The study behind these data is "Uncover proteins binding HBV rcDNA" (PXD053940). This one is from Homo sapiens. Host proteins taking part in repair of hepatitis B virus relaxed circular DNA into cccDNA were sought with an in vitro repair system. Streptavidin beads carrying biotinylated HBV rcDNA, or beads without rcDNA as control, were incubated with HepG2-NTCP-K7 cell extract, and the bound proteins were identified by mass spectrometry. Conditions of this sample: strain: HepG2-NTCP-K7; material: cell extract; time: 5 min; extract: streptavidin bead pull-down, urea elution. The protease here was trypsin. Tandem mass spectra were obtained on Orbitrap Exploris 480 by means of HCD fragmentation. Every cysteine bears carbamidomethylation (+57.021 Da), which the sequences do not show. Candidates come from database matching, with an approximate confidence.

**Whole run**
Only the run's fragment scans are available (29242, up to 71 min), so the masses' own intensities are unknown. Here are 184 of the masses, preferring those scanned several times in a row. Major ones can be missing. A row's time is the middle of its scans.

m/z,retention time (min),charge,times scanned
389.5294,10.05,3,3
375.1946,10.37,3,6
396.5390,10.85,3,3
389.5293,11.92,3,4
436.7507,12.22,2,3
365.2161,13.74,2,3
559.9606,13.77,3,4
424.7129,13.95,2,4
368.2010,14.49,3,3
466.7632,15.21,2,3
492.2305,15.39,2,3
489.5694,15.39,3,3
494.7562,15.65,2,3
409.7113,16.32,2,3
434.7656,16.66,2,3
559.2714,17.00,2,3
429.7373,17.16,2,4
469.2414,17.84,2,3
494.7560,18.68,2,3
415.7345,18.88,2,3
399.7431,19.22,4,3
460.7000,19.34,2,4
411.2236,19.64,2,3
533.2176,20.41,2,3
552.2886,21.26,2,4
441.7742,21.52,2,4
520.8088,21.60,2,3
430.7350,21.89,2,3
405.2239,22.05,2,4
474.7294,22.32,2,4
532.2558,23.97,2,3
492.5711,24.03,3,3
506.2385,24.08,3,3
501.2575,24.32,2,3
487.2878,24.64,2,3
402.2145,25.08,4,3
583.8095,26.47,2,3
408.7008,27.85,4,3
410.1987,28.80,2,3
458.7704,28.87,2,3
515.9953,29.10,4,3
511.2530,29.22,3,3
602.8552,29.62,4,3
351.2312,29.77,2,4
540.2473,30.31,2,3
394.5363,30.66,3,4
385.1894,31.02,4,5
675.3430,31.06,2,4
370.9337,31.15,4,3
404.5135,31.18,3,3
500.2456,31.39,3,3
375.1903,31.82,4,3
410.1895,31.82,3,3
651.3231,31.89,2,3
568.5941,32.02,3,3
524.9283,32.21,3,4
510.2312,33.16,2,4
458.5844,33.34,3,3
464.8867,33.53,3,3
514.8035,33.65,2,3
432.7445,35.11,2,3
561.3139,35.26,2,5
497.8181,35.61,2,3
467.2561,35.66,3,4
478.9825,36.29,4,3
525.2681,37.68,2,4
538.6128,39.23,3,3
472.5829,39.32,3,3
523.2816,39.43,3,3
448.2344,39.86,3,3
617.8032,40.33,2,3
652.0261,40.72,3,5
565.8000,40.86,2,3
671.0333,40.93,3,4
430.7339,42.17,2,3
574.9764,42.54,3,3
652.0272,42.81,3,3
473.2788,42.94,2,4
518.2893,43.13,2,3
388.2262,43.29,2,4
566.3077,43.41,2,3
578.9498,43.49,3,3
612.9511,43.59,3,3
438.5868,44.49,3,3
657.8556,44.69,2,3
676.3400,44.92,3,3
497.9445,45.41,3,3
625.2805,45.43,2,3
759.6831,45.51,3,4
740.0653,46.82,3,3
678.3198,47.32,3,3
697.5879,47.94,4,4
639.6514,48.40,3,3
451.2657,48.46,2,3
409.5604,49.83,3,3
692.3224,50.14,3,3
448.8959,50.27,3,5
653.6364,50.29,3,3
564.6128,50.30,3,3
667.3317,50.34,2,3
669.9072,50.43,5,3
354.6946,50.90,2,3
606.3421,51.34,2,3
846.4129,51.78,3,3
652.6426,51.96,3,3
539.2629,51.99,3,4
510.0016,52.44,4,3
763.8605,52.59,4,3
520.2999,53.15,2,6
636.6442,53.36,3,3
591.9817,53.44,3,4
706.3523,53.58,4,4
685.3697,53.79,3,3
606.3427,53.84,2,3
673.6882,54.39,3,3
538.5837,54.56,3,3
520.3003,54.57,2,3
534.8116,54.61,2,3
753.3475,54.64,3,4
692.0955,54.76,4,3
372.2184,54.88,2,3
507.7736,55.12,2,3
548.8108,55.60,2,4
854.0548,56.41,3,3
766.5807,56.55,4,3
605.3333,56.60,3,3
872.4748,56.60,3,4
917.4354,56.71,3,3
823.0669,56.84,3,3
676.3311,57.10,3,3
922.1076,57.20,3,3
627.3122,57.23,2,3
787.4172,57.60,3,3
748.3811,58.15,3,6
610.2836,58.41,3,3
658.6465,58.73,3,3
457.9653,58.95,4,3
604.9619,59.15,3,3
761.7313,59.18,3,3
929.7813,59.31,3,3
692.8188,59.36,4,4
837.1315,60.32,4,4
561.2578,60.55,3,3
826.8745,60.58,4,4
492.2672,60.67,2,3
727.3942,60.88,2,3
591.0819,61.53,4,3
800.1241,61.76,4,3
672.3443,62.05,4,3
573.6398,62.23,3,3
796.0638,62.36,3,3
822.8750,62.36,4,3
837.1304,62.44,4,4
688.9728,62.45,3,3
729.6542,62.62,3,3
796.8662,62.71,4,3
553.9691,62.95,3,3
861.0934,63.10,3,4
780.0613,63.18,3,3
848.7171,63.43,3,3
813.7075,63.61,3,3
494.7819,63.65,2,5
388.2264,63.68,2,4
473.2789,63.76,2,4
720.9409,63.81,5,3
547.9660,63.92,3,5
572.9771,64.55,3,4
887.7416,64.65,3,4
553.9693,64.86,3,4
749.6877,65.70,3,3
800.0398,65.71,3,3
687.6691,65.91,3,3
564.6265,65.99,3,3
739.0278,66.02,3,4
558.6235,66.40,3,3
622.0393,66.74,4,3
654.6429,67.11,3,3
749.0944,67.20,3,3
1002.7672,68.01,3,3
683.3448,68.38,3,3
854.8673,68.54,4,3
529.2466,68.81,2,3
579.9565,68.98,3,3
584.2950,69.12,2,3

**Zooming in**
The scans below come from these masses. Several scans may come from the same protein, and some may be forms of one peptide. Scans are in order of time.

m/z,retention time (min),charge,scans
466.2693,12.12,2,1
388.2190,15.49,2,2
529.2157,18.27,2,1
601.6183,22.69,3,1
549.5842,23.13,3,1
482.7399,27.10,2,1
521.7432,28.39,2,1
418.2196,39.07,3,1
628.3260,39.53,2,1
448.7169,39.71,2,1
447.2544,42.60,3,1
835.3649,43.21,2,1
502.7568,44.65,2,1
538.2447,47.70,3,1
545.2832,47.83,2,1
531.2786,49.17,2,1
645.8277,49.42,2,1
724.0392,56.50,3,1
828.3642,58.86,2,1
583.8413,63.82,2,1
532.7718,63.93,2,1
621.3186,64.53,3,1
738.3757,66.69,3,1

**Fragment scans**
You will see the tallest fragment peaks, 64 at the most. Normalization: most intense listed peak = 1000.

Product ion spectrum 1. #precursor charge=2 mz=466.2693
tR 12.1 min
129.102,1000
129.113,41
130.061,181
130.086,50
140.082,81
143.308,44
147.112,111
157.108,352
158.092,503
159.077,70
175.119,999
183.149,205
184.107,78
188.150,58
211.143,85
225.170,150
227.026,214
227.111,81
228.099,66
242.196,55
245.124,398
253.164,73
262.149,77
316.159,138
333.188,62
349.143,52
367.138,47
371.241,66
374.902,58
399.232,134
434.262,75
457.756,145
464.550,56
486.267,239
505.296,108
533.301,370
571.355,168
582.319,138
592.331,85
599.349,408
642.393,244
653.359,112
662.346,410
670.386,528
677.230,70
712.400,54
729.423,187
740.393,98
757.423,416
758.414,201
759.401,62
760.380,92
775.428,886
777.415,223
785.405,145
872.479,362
Plausible peptides:
- RLESLASR	99%
From: Unconventional myosin-XVIIIa (MYO18A, Q92614)
Labelled peaks:
mz,ion
175.12,y1
262.15,y2
333.19,y3
533.30,y5
662.35,y6
775.43,y7
399.23,b3
486.27,b4
599.35,b5
670.39,b6
757.42,b7
157.11,y1-18
158.09,y1-17
245.12,y2-17
316.16,y3-17
758.41,y7-17
253.16,b2-17
582.32,b5-17
653.36,b6-17
740.39,b7-17
129.11,a1
242.20,a2
371.24,a3
571.36,a5
642.39,a6
729.42,a7
457.76,precursor-17^2
159.08,internal AS

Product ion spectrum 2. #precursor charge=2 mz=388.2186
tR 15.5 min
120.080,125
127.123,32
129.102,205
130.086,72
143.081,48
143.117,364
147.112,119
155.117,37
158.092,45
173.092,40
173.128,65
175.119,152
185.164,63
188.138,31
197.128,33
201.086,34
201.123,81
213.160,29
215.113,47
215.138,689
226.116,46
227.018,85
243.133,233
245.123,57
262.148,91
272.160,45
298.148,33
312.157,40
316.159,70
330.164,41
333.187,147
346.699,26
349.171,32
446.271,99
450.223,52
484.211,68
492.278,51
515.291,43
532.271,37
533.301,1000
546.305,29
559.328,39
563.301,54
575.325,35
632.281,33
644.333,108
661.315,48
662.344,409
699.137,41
Against scan 1, this peptide measures about 156.10 Da lighter. The peaks in common include scan 1's y1, y2, y3, y5 and y6. Moved by the same mass: that scan's b3 to 243.13 (b2 here), b4 to 330.16 (b3 here).
Plausible peptides:
- LESLASR	99%
From: Unconventional myosin-XVIIIa (MYO18A, Q92614)
Labelled peaks:
mz,ion
175.12,y1
262.15,y2
333.19,y3
446.27,y4
533.30,y5
662.34,y6
243.13,b2
330.16,b3
158.09,y1-17
245.12,y2-17
316.16,y3-17
515.29,y5-18
644.33,y6-18
312.16,b3-18
215.14,a2
173.13,internal SL-28
201.12,internal SL
272.16,internal SLA

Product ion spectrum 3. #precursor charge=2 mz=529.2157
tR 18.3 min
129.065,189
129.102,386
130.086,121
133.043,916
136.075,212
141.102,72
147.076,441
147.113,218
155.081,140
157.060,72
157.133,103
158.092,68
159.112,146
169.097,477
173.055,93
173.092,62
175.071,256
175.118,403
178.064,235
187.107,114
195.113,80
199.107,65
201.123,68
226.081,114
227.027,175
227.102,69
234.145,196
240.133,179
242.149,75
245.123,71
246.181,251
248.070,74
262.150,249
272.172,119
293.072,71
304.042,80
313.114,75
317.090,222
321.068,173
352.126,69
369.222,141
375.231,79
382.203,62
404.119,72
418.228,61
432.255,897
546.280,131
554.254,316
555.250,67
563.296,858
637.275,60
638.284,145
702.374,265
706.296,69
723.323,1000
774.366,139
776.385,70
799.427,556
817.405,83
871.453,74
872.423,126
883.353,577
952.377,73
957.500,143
Plausible peptides:
- SSCCMGLSR	99%
From: Unconventional myosin-XVIIIa (MYO18A, Q92614)
Labelled peaks:
mz,ion
175.12,y1
262.15,y2
375.23,y3
432.26,y4
563.30,y5
723.32,y6
883.35,y7
175.07,b2
158.09,y1-17
245.12,y2-17
706.30,y6-17
952.38,y8-18
157.06,b2-18
317.09,b3-18
147.08,a2
201.12,internal LS
248.07,internal SC
293.07,internal CC-28
321.07,internal CC
133.04,immonium C(cam)

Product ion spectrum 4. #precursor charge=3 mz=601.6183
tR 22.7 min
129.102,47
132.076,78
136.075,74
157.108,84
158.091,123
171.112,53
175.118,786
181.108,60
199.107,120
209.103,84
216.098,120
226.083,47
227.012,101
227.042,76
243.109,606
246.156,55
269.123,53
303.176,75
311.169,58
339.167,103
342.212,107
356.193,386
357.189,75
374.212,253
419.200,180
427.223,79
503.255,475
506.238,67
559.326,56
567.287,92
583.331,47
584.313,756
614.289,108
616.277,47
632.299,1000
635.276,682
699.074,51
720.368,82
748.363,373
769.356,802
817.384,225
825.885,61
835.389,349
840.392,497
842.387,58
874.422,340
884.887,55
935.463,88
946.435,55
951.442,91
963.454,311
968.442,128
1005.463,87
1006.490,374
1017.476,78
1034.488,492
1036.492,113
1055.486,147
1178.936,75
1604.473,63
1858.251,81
Plausible peptides:
- RFDSELSQAHEEAQR	99%
From: Unconventional myosin-XVIIIa (MYO18A, Q92614)
Labelled peaks:
mz,ion
175.12,y1
303.18,y2
374.21,y3
503.26,y4
632.30,y5
769.36,y6
840.39,y7
968.44,y8
1055.49,y9
419.20,b3
506.24,b4
635.28,b5
748.36,b6
835.39,b7
963.45,b8
1034.49,b9
157.11,y1-18
158.09,y1-17
357.19,y3-17
614.29,y5-18
817.38,b7-18
946.44,b8-17
720.37,a6
1006.49,a9
181.11,internal AH-28
209.10,internal AH
216.10,internal SQ

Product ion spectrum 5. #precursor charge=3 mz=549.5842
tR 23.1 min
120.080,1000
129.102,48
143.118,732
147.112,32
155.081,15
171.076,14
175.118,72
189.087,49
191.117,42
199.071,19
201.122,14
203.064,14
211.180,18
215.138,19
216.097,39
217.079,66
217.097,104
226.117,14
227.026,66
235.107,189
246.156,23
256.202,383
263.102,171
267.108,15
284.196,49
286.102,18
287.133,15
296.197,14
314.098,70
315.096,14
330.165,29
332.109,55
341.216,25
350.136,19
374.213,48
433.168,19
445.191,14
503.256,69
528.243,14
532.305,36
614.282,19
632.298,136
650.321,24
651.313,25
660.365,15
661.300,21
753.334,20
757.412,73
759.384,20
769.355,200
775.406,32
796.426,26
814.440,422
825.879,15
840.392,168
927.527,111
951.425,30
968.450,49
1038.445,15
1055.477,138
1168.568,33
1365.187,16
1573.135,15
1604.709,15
Relative to scan 4, this peptide measures about 156.10 Da lighter. The peaks in common include scan 4's y1, y3, y4, y5, y6, y7, y8 and y9. Shifted by that mass: that scan's b3 to 263.10 (b2 here), b4 to 350.14 (b3 here).
Plausible peptides:
- FDSELSQAHEEAQR	99%
From: Unconventional myosin-XVIIIa (MYO18A, Q92614)
Labelled peaks:
mz,ion
175.12,y1
374.21,y3
503.26,y4
632.30,y5
769.36,y6
840.39,y7
968.45,y8
1055.48,y9
528.24,y9^2
1168.57,y10
263.10,b2
350.14,b3
614.28,y5-18
951.43,y8-17
235.11,a2
201.12,internal LS
203.06,internal DS
216.10,internal SQ
267.11,internal HE
287.13,internal SQA
314.10,internal DSE-18
330.17,internal SEL
332.11,internal DSE
445.19,internal DSEL
120.08,immonium F

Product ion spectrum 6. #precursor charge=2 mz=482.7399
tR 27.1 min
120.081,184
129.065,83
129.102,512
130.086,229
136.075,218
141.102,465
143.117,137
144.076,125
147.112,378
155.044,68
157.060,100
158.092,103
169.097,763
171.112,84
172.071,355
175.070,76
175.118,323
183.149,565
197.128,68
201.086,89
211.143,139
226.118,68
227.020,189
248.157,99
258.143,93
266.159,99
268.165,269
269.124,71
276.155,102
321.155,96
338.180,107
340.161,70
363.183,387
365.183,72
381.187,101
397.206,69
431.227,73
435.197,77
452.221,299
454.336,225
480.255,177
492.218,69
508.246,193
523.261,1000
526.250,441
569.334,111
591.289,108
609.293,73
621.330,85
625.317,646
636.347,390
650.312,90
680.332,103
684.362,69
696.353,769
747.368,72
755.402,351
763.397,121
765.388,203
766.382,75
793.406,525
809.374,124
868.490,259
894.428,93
Plausible peptides:
- [Carbamyl]-GAPAVYSEK	90%
From: Unconventional myosin-XVIIIa (MYO18A, Q92614)
Labelled peaks:
mz,ion
147.11,y1
276.16,y2
363.18,y3
526.25,y4
625.32,y5
696.35,y6
793.41,y7
397.21,y7^2
172.07,b2
269.12,b3
340.16,b4
129.10,y1-18
130.09,y1-17
258.14,y2-18
144.08,a2
268.17,internal PAV
431.23,internal PAVY
136.08,immonium Y

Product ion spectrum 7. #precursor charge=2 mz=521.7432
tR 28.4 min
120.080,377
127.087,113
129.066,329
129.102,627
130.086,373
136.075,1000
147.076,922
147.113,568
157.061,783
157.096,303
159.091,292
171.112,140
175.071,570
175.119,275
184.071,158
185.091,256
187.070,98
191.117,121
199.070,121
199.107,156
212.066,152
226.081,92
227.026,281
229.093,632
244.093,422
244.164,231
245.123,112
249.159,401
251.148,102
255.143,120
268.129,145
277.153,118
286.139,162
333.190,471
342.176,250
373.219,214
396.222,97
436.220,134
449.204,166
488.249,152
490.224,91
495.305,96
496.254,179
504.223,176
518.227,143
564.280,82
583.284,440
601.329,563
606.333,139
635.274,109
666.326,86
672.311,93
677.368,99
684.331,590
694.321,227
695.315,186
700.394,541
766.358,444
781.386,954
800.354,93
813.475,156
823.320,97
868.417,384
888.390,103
Plausible peptides:
- SSSPTSYWK	99%
From: Unconventional myosin-XVIIIa (MYO18A, Q92614)
Labelled peaks:
mz,ion
147.11,y1
333.19,y2
496.25,y3
583.28,y4
684.33,y5
781.39,y6
868.42,y7
175.07,b2
129.10,y1-18
130.09,y1-17
666.33,y5-18
157.06,b2-18
244.09,b3-18
147.08,a2
157.10,internal SP-28
171.11,internal PT-28
185.09,internal SP
199.11,internal PT
268.13,internal SPT-18
286.14,internal SPT
449.20,internal PTSY
136.08,immonium Y
159.09,immonium W

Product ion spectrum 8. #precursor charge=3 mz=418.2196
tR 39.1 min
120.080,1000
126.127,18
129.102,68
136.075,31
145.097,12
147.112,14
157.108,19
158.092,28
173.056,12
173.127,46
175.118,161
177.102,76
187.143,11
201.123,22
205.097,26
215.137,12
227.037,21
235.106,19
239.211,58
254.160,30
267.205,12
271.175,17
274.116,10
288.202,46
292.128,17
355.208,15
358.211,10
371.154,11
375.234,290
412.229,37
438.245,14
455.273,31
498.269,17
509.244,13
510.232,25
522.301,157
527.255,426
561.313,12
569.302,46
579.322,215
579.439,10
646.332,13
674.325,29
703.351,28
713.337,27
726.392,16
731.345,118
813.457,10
Plausible peptides:
- RPTGDFGFSLR	99%
From: Unconventional myosin-XVIIIa (MYO18A, Q92614)
Labelled peaks:
mz,ion
175.12,y1
288.20,y2
375.23,y3
522.30,y4
579.32,y5
726.39,y6
254.16,b2
355.21,b3
412.23,b4
527.26,b5
674.33,b6
731.35,b7
157.11,y1-18
158.09,y1-17
271.18,y2-17
358.21,y3-17
561.31,y5-18
509.24,b5-18
510.23,b5-17
713.34,b7-18
646.33,a6
703.35,a7
173.06,internal GD
173.13,internal SL-28
177.10,internal FG-28
201.12,internal SL
205.10,internal FG
235.11,internal FS
274.12,internal GFS-18
292.13,internal GFS
371.15,internal PTGD
120.08,immonium F

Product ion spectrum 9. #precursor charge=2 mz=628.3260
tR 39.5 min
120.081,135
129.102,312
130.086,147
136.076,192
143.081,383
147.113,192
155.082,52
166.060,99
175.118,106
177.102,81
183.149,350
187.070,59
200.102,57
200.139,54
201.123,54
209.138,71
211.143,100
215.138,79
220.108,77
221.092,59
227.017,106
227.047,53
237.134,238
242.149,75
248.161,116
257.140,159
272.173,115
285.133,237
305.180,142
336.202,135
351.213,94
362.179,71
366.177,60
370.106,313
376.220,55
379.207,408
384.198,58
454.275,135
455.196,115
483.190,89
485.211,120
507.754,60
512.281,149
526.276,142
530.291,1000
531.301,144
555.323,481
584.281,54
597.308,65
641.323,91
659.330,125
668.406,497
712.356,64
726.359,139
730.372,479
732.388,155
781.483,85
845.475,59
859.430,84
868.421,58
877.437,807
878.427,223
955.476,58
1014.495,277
Plausible peptides:
- [Carbamyl]-VVHFAEPGAGTK	90%
From: Unconventional myosin-XVIIIa (MYO18A, Q92614)
Labelled peaks:
mz,ion
147.11,y1
248.16,y2
305.18,y3
376.22,y4
530.29,y6
659.33,y7
730.37,y8
877.44,y9
1014.50,y10
507.75,y10^2
143.08,b1
242.15,b2
379.21,b3
526.28,b4
597.31,b5
726.36,b6
129.10,y1-18
130.09,y1-17
512.28,y6-18
257.14,y6-17^2
641.32,y7-18
712.36,y8-18
859.43,y9-18
351.21,a3
155.08,internal PG
209.14,internal VH-28
237.13,internal VH
285.13,internal HF
485.21,internal HFAE
120.08,immonium F

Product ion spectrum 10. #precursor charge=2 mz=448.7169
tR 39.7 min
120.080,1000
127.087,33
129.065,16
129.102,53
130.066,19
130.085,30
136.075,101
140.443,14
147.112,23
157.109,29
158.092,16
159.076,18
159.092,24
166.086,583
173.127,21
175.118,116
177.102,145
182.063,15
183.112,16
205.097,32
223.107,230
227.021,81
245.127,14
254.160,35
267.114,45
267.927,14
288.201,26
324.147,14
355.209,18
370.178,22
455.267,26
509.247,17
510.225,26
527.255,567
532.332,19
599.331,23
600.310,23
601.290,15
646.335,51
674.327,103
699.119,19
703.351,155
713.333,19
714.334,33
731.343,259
Against scan 8, this peptide measures about 356.22 Da lighter. Recurring here: that scan's b2, b3, b5, b6 and b7. Shifted by that mass: scan 8's y4 to 166.09 (y1 here), y5 to 223.11 (y2 here), y6 to 370.18 (y3 here).
Plausible peptides:
- RPTGDFGF	98%
From: Unconventional myosin-XVIIIa (MYO18A, Q92614)
Labelled peaks:
mz,ion
166.09,y1
223.11,y2
370.18,y3
254.16,b2
355.21,b3
527.26,b5
674.33,b6
731.34,b7
205.10,y2-18
509.25,b5-18
510.23,b5-17
713.33,b7-18
703.35,a7
159.08,internal TG
120.08,immonium F

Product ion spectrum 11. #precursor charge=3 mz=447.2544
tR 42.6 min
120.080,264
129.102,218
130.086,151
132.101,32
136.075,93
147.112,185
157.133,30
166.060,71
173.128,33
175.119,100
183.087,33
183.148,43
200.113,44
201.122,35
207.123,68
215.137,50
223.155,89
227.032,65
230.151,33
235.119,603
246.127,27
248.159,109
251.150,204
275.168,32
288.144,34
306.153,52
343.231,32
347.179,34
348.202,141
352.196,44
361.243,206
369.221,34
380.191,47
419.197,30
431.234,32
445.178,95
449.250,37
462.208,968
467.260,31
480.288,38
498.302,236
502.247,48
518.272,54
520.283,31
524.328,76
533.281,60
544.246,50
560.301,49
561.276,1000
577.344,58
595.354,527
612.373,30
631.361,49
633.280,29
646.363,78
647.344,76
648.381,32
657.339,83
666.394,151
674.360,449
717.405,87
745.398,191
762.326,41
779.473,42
Plausible peptides:
- [Carbamyl]-RFDVLAPHLTK	90%
From: Unconventional myosin-XVIIIa (MYO18A, Q92614)
Labelled peaks:
mz,ion
147.11,y1
248.16,y2
361.24,y3
498.30,y4
595.35,y5
666.39,y6
779.47,y7
200.11,b1
347.18,b2
462.21,b3
561.28,b4
674.36,b5
745.40,b6
129.10,y1-18
130.09,y1-17
230.15,y2-18
343.23,y3-18
480.29,y4-18
577.34,y5-18
648.38,y6-18
445.18,b3-17
544.25,b4-17
657.34,b5-17
533.28,a4
646.36,a5
717.41,a6
207.12,internal PH-28
215.14,internal LT
223.16,internal HL-28
235.12,internal PH
251.15,internal HL
306.15,internal APH
348.20,internal PHL
352.20,internal HLT
449.25,internal PHLT
120.08,immonium F

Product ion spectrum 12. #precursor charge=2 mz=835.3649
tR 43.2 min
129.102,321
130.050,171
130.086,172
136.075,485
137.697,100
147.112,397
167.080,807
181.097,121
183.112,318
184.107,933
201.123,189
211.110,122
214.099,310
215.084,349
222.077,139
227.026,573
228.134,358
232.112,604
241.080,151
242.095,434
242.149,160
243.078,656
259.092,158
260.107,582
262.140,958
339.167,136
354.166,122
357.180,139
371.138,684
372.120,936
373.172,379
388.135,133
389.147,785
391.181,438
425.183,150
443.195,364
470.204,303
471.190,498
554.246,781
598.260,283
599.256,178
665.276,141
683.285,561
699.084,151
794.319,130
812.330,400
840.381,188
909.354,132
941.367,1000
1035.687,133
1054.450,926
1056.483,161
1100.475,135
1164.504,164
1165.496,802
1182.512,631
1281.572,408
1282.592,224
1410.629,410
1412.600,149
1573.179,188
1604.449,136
Plausible peptides:
- QMEVQLEEEYEDK	99%
From: Unconventional myosin-XVIIIa (MYO18A, Q92614)
Labelled peaks:
mz,ion
147.11,y1
262.14,y2
391.18,y3
554.25,y4
683.29,y5
812.33,y6
941.37,y7
471.19,y7^2
1054.45,y8
1182.51,y9
1281.57,y10
1410.63,y11
260.11,b2
389.15,b3
129.10,y1-18
130.09,y1-17
373.17,y3-18
665.28,y5-18
794.32,y6-18
1164.50,y9-18
1165.50,y9-17
242.10,b2-18
243.08,b2-17
371.14,b3-18
372.12,b3-17
470.20,b4-18
598.26,b5-18
599.26,b5-17
840.38,b7-18
232.11,a2
228.13,internal VQ
241.08,internal EE-18
242.15,internal QL
259.09,internal EE
388.14,internal EEE
136.08,immonium Y

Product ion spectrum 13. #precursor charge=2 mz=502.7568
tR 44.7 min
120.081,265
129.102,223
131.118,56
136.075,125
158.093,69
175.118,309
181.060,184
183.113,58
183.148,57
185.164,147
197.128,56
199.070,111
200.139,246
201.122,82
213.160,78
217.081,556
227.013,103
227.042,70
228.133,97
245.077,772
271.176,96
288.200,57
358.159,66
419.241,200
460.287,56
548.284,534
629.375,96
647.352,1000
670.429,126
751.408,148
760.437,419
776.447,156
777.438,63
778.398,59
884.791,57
Plausible peptides:
- DEIVEMIR	99%
From: Unconventional myosin-XVIIIa (MYO18A, Q92614)
Labelled peaks:
mz,ion
175.12,y1
288.20,y2
419.24,y3
548.28,y4
647.35,y5
760.44,y6
245.08,b2
358.16,b3
158.09,y1-17
271.18,y2-17
217.08,a2
185.16,internal IV-28
213.16,internal IV

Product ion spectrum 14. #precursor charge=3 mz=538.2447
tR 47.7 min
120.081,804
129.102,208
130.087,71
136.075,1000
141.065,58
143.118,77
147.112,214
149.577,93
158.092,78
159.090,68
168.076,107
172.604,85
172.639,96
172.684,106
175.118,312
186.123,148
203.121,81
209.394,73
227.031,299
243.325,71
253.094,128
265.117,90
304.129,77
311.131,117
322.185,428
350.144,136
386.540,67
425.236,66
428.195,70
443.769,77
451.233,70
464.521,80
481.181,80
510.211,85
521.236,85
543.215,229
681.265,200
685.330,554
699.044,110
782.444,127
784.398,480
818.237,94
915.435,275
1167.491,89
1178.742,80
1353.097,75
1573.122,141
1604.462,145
Plausible peptides:
- QGYPDHMVFSEFR	99%
From: Unconventional myosin-XVIIIa (MYO18A, Q92614)
Labelled peaks:
mz,ion
175.12,y1
322.19,y2
451.23,y3
685.33,y5
784.40,y6
915.44,y7
521.24,y4-17
168.08,b2-18
428.20,b4-18
543.22,b5-18
681.27,b6-17
158.09,a2
253.09,internal DH
350.14,internal PDH
120.08,immonium F
136.08,immonium Y

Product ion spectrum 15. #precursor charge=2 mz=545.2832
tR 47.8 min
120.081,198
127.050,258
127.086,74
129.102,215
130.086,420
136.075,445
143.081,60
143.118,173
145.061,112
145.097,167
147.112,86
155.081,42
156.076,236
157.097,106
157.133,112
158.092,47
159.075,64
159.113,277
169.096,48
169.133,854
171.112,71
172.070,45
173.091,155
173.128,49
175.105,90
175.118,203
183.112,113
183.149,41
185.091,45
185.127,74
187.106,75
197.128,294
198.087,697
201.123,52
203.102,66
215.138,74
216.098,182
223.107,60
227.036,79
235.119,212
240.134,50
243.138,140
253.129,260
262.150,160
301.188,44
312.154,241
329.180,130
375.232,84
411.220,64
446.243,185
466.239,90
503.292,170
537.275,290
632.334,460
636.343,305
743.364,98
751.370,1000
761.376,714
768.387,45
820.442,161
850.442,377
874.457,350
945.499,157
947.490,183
Plausible peptides:
- [Carbamyl]-TALEEQLSR	90%
From: Unconventional myosin-XVIIIa (MYO18A, Q92614)
Labelled peaks:
mz,ion
175.12,y1
262.15,y2
375.23,y3
503.29,y4
632.33,y5
761.38,y6
874.46,y7
945.50,y8
145.06,b1
216.10,b2
329.18,b3
158.09,y1-17
743.36,y6-18
198.09,b2-18
301.19,a3

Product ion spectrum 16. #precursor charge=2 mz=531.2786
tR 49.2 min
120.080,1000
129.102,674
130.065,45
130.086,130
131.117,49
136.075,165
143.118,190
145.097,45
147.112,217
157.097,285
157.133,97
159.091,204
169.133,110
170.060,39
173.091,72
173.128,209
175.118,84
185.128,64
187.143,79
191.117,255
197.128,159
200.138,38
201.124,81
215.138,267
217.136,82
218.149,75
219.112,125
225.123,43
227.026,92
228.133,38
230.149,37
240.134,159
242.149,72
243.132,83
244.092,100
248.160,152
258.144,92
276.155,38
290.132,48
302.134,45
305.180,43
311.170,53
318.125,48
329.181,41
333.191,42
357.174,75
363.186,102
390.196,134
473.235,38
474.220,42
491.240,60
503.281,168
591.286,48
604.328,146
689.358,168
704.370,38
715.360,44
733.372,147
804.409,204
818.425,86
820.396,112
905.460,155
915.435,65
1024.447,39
Plausible peptides:
- [Carbamyl]-LTAELQDTK	90%
From: Unconventional myosin-XVIIIa (MYO18A, Q92614)
Labelled peaks:
mz,ion
147.11,y1
248.16,y2
363.19,y3
491.24,y4
604.33,y5
733.37,y6
804.41,y7
905.46,y8
157.10,b1
258.14,b2
329.18,b3
915.44,b8
130.09,y1-17
473.24,y4-18
474.22,y4-17
715.36,y6-18
240.13,b2-18
311.17,b3-18
129.10,a1
230.15,a2
302.13,internal TAE
357.17,internal LQD

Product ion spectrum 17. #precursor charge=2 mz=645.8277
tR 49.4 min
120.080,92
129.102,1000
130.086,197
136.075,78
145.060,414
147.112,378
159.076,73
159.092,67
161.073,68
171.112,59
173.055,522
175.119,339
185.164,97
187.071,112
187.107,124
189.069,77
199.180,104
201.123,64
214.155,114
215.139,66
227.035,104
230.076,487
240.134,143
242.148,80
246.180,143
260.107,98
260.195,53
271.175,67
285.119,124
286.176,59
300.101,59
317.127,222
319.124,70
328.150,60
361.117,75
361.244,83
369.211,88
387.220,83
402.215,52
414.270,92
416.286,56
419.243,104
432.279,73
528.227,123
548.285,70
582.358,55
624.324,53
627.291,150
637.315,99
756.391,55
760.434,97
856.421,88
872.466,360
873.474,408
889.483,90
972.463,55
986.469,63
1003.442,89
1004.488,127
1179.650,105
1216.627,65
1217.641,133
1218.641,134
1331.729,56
Plausible peptides:
- [Carbamyl]-SRDEIVEMIR	45%
- SLQEEREMLR	15%
The evidence is split between these peptides.
From: Unconventional myosin-XVIIIa (MYO18A, Q92614), if the peptide is right
Labelled peaks (first sequence):
mz,ion
175.12,y1
419.24,y3
548.29,y4
760.43,y6
889.48,y7
1003.44,b8
271.18,y2-17
402.22,y3-17
637.32,precursor-17^2

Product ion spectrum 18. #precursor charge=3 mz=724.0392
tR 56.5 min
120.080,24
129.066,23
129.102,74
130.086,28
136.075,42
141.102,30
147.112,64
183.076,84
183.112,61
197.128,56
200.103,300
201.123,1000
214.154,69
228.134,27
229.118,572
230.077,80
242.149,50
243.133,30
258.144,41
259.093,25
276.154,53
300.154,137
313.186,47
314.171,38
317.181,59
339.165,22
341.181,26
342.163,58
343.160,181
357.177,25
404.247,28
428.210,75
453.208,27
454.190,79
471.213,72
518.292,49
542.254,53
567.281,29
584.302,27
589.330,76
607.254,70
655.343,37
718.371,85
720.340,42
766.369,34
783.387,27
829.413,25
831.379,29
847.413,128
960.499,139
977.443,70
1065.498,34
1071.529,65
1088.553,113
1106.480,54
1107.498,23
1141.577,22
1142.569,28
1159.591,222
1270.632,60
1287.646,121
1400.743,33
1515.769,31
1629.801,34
Plausible peptides:
- DLAQINDLQAQLEEANKEK	99%
From: Unconventional myosin-XVIIIa (MYO18A, Q92614)
Labelled peaks:
mz,ion
147.11,y1
276.15,y2
404.25,y3
518.29,y4
589.33,y5
718.37,y6
847.41,y7
960.50,y8
1088.55,y9
1159.59,y10
1287.65,y11
1400.74,y12
1515.77,y13
1629.80,y14
229.12,b2
300.15,b3
428.21,b4
655.34,b6
129.10,y1-18
130.09,y1-17
258.14,y2-18
829.41,y7-18
1071.53,y9-17
1141.58,y10-18
1142.57,y10-17
1270.63,y11-17
201.12,a2
200.10,internal AQ
214.15,internal QI-28
228.13,internal IN
230.08,internal ND
242.15,internal QI
243.13,internal LE
259.09,internal EE
313.19,internal LAQ
343.16,internal IND
357.18,internal DLQ

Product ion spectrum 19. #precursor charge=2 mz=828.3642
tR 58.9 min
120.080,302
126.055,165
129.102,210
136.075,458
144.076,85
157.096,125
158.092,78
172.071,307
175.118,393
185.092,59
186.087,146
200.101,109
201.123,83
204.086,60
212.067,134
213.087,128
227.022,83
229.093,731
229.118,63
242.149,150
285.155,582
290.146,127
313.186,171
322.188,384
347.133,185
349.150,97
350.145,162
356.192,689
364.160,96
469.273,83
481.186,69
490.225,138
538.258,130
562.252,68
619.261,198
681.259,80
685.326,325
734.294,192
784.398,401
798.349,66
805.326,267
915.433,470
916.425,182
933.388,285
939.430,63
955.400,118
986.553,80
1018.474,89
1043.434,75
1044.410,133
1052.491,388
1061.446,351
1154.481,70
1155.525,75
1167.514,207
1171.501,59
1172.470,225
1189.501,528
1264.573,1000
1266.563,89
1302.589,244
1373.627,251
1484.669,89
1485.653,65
Relative to scan 14, this peptide measures about 43.00 Da heavier. The peaks in common include that scan's y1, y2, y5, y6 and y7.
Plausible peptides:
- [Carbamyl]-QGYPDHMVFSEFR	85%
From: Unconventional myosin-XVIIIa (MYO18A, Q92614)
Labelled peaks:
mz,ion
175.12,y1
322.19,y2
538.26,y4
685.33,y5
784.40,y6
915.43,y7
1052.49,y8
1167.51,y9
1264.57,y10
1484.67,y12
172.07,b1
229.09,b2
158.09,y1-17
212.07,b2-17
144.08,a1
364.16,a3
185.09,internal PD-28
213.09,internal PD
350.15,internal PDH
481.19,internal PDHM
120.08,immonium F
136.08,immonium Y

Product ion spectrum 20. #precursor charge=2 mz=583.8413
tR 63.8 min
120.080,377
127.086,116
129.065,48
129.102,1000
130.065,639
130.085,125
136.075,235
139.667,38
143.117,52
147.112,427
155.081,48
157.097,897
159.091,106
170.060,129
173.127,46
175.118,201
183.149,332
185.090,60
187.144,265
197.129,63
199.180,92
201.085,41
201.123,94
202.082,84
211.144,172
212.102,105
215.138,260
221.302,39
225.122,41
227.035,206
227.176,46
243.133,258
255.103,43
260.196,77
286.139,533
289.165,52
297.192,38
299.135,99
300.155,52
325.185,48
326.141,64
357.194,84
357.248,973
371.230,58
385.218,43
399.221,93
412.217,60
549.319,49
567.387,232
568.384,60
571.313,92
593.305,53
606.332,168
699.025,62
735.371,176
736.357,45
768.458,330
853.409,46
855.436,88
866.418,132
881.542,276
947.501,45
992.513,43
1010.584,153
Plausible peptides:
- [Carbamyl]-LEISNPIPIK	90%
From: Unconventional myosin-XVIIIa (MYO18A, Q92614)
Labelled peaks:
mz,ion
147.11,y1
260.20,y2
357.25,y3
567.39,y5
768.46,y7
881.54,y8
1010.58,y9
157.10,b1
286.14,b2
399.22,b3
130.09,y1-17
129.10,a1
371.23,a3
173.13,internal IS-28
183.15,internal PI-28
201.12,internal IS
202.08,internal SN
211.14,internal PI
212.10,internal NP
215.14,internal EI-28
225.12,internal EI-18
243.13,internal EI
299.14,internal SNP
325.19,internal NPI
412.22,internal ISNP

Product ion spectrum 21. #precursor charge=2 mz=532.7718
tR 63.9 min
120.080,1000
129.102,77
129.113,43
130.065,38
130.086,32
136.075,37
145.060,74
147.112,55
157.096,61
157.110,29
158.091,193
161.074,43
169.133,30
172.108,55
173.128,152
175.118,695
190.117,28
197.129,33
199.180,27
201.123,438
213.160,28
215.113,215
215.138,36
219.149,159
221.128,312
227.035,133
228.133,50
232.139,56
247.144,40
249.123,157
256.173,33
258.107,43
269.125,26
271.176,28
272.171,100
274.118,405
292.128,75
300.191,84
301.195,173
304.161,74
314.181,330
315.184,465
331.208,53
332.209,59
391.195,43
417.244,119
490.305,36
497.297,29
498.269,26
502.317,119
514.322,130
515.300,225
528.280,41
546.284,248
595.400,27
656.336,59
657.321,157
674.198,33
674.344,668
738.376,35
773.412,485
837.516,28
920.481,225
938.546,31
Plausible peptides:
- [Carbamyl]-TFVQELER	90%
From: Unconventional myosin-XVIIIa (MYO18A, Q92614)
Labelled peaks:
mz,ion
175.12,y1
304.16,y2
417.24,y3
546.28,y4
674.34,y5
773.41,y6
920.48,y7
145.06,b1
292.13,b2
391.20,b3
158.09,y1-17
528.28,y4-18
656.34,y5-18
657.32,y5-17
274.12,b2-18
219.15,internal FV-28
228.13,internal VQ
247.14,internal FV
258.11,internal QE
120.08,immonium F
129.11,immonium R

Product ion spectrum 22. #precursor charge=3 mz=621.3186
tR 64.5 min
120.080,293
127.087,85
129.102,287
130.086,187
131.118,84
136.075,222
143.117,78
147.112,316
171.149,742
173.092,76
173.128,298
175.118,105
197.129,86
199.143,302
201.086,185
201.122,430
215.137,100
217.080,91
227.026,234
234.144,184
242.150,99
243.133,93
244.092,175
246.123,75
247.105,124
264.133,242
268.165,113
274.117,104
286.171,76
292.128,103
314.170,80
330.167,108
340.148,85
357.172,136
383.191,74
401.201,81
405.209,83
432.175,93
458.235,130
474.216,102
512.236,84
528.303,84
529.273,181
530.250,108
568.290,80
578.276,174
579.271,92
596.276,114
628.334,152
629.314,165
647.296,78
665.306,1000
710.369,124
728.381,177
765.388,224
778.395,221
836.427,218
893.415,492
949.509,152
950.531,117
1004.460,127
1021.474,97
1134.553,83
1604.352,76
Plausible peptides:
- VVSLEAELQDISSQESK	99%
From: Unconventional myosin-XVIIIa (MYO18A, Q92614)
Labelled peaks:
mz,ion
147.11,y1
234.14,y2
246.12,y4^2
578.28,y5
665.31,y6
778.40,y7
893.42,y8
1021.47,y9
1134.55,y10
199.14,b2
286.17,b3
528.30,b5
728.38,b7
129.10,y1-18
130.09,y1-17
173.09,y3-18^2
474.22,y4-17
647.30,y6-18
1004.46,y9-17
268.17,b3-18
710.37,b7-18
171.15,a2
173.13,internal SL-28
201.09,internal EA
201.12,internal SL
215.14,internal LE-28
217.08,internal ES
242.15,internal LQ
243.13,internal LE
244.09,internal QD
314.17,internal LEA
330.17,internal SLE
357.17,internal LQD
401.20,internal SLEA

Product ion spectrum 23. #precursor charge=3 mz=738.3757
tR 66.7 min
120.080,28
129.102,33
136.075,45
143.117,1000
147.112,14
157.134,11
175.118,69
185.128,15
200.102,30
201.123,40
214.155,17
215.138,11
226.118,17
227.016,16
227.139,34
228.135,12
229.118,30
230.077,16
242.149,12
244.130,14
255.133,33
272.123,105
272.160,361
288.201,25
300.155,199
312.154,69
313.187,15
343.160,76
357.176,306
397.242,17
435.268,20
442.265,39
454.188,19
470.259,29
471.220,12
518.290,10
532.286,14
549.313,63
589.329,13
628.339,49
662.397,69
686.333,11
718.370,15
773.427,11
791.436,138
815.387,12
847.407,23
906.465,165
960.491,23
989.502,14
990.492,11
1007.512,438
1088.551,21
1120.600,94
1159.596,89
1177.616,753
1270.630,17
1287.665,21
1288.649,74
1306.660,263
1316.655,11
Plausible peptides:
- [Carbamyl]-DLAQINDLQAQLEEANKEK	35%
From: Unconventional myosin-XVIIIa (MYO18A, Q92614), if the peptide is right
Labelled peaks:
mz,ion
147.11,y1
518.29,y4
589.33,y5
718.37,y6
847.41,y7
960.49,y8
1088.55,y9
1159.60,y10
1287.67,y11
272.12,b2
343.16,b3
471.22,b4
129.10,y1-18
1270.63,y11-17
454.19,b4-17
244.13,a2

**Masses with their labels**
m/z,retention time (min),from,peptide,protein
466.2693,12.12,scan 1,RLESLASR,MYO18A
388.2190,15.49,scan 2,LESLASR,MYO18A
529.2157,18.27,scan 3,SSCCMGLSR,MYO18A
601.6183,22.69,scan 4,RFDSELSQAHEEAQR,MYO18A
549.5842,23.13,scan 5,FDSELSQAHEEAQR,MYO18A
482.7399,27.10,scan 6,[Carbamyl]-GAPAVYSEK,MYO18A
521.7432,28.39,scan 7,SSSPTSYWK,MYO18A
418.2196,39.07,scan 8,RPTGDFGFSLR,MYO18A
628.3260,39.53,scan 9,[Carbamyl]-VVHFAEPGAGTK,MYO18A
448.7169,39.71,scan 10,RPTGDFGF,MYO18A
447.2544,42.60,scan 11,[Carbamyl]-RFDVLAPHLTK,MYO18A
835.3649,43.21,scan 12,QMEVQLEEEYEDK,MYO18A
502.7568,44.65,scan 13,DEIVEMIR,MYO18A
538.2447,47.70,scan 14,QGYPDHMVFSEFR,MYO18A
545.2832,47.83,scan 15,[Carbamyl]-TALEEQLSR,MYO18A
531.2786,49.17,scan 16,[Carbamyl]-LTAELQDTK,MYO18A
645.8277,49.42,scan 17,[Carbamyl]-SRDEIVEMIR (only a guess),"MYO18A, if the peptide is right"
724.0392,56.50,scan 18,DLAQINDLQAQLEEANKEK,MYO18A
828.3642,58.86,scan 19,[Carbamyl]-QGYPDHMVFSEFR,MYO18A
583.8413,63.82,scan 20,[Carbamyl]-LEISNPIPIK,MYO18A
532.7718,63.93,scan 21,[Carbamyl]-TFVQELER,MYO18A
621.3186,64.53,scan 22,VVSLEAELQDISSQESK,MYO18A
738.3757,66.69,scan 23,[Carbamyl]-DLAQINDLQAQLEEANKEK (only a guess),"MYO18A, if the peptide is right"

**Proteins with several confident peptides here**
- Scans 1, 2, 3, 4, 5, 6, 7, 8, 9, 10, 11, 12, 13, 14, 15, 16, 18, 19, 20, 21 and 22: 20 peptides of Unconventional myosin-XVIIIa (MYO18A, Q92614). These scans cover residues 60-69, 226-236, 253-264, 290-297, 449-457, 827-834, 1110-1122, 1124-1134, 1161-1169, 1435-1443, 1462-1476, 1516-1532, 1610-1622, 1728-1736, 1772-1790, 1840-1847 and 2005-2013 of its 2054 residues. Scans 17 and 23 may belong here too.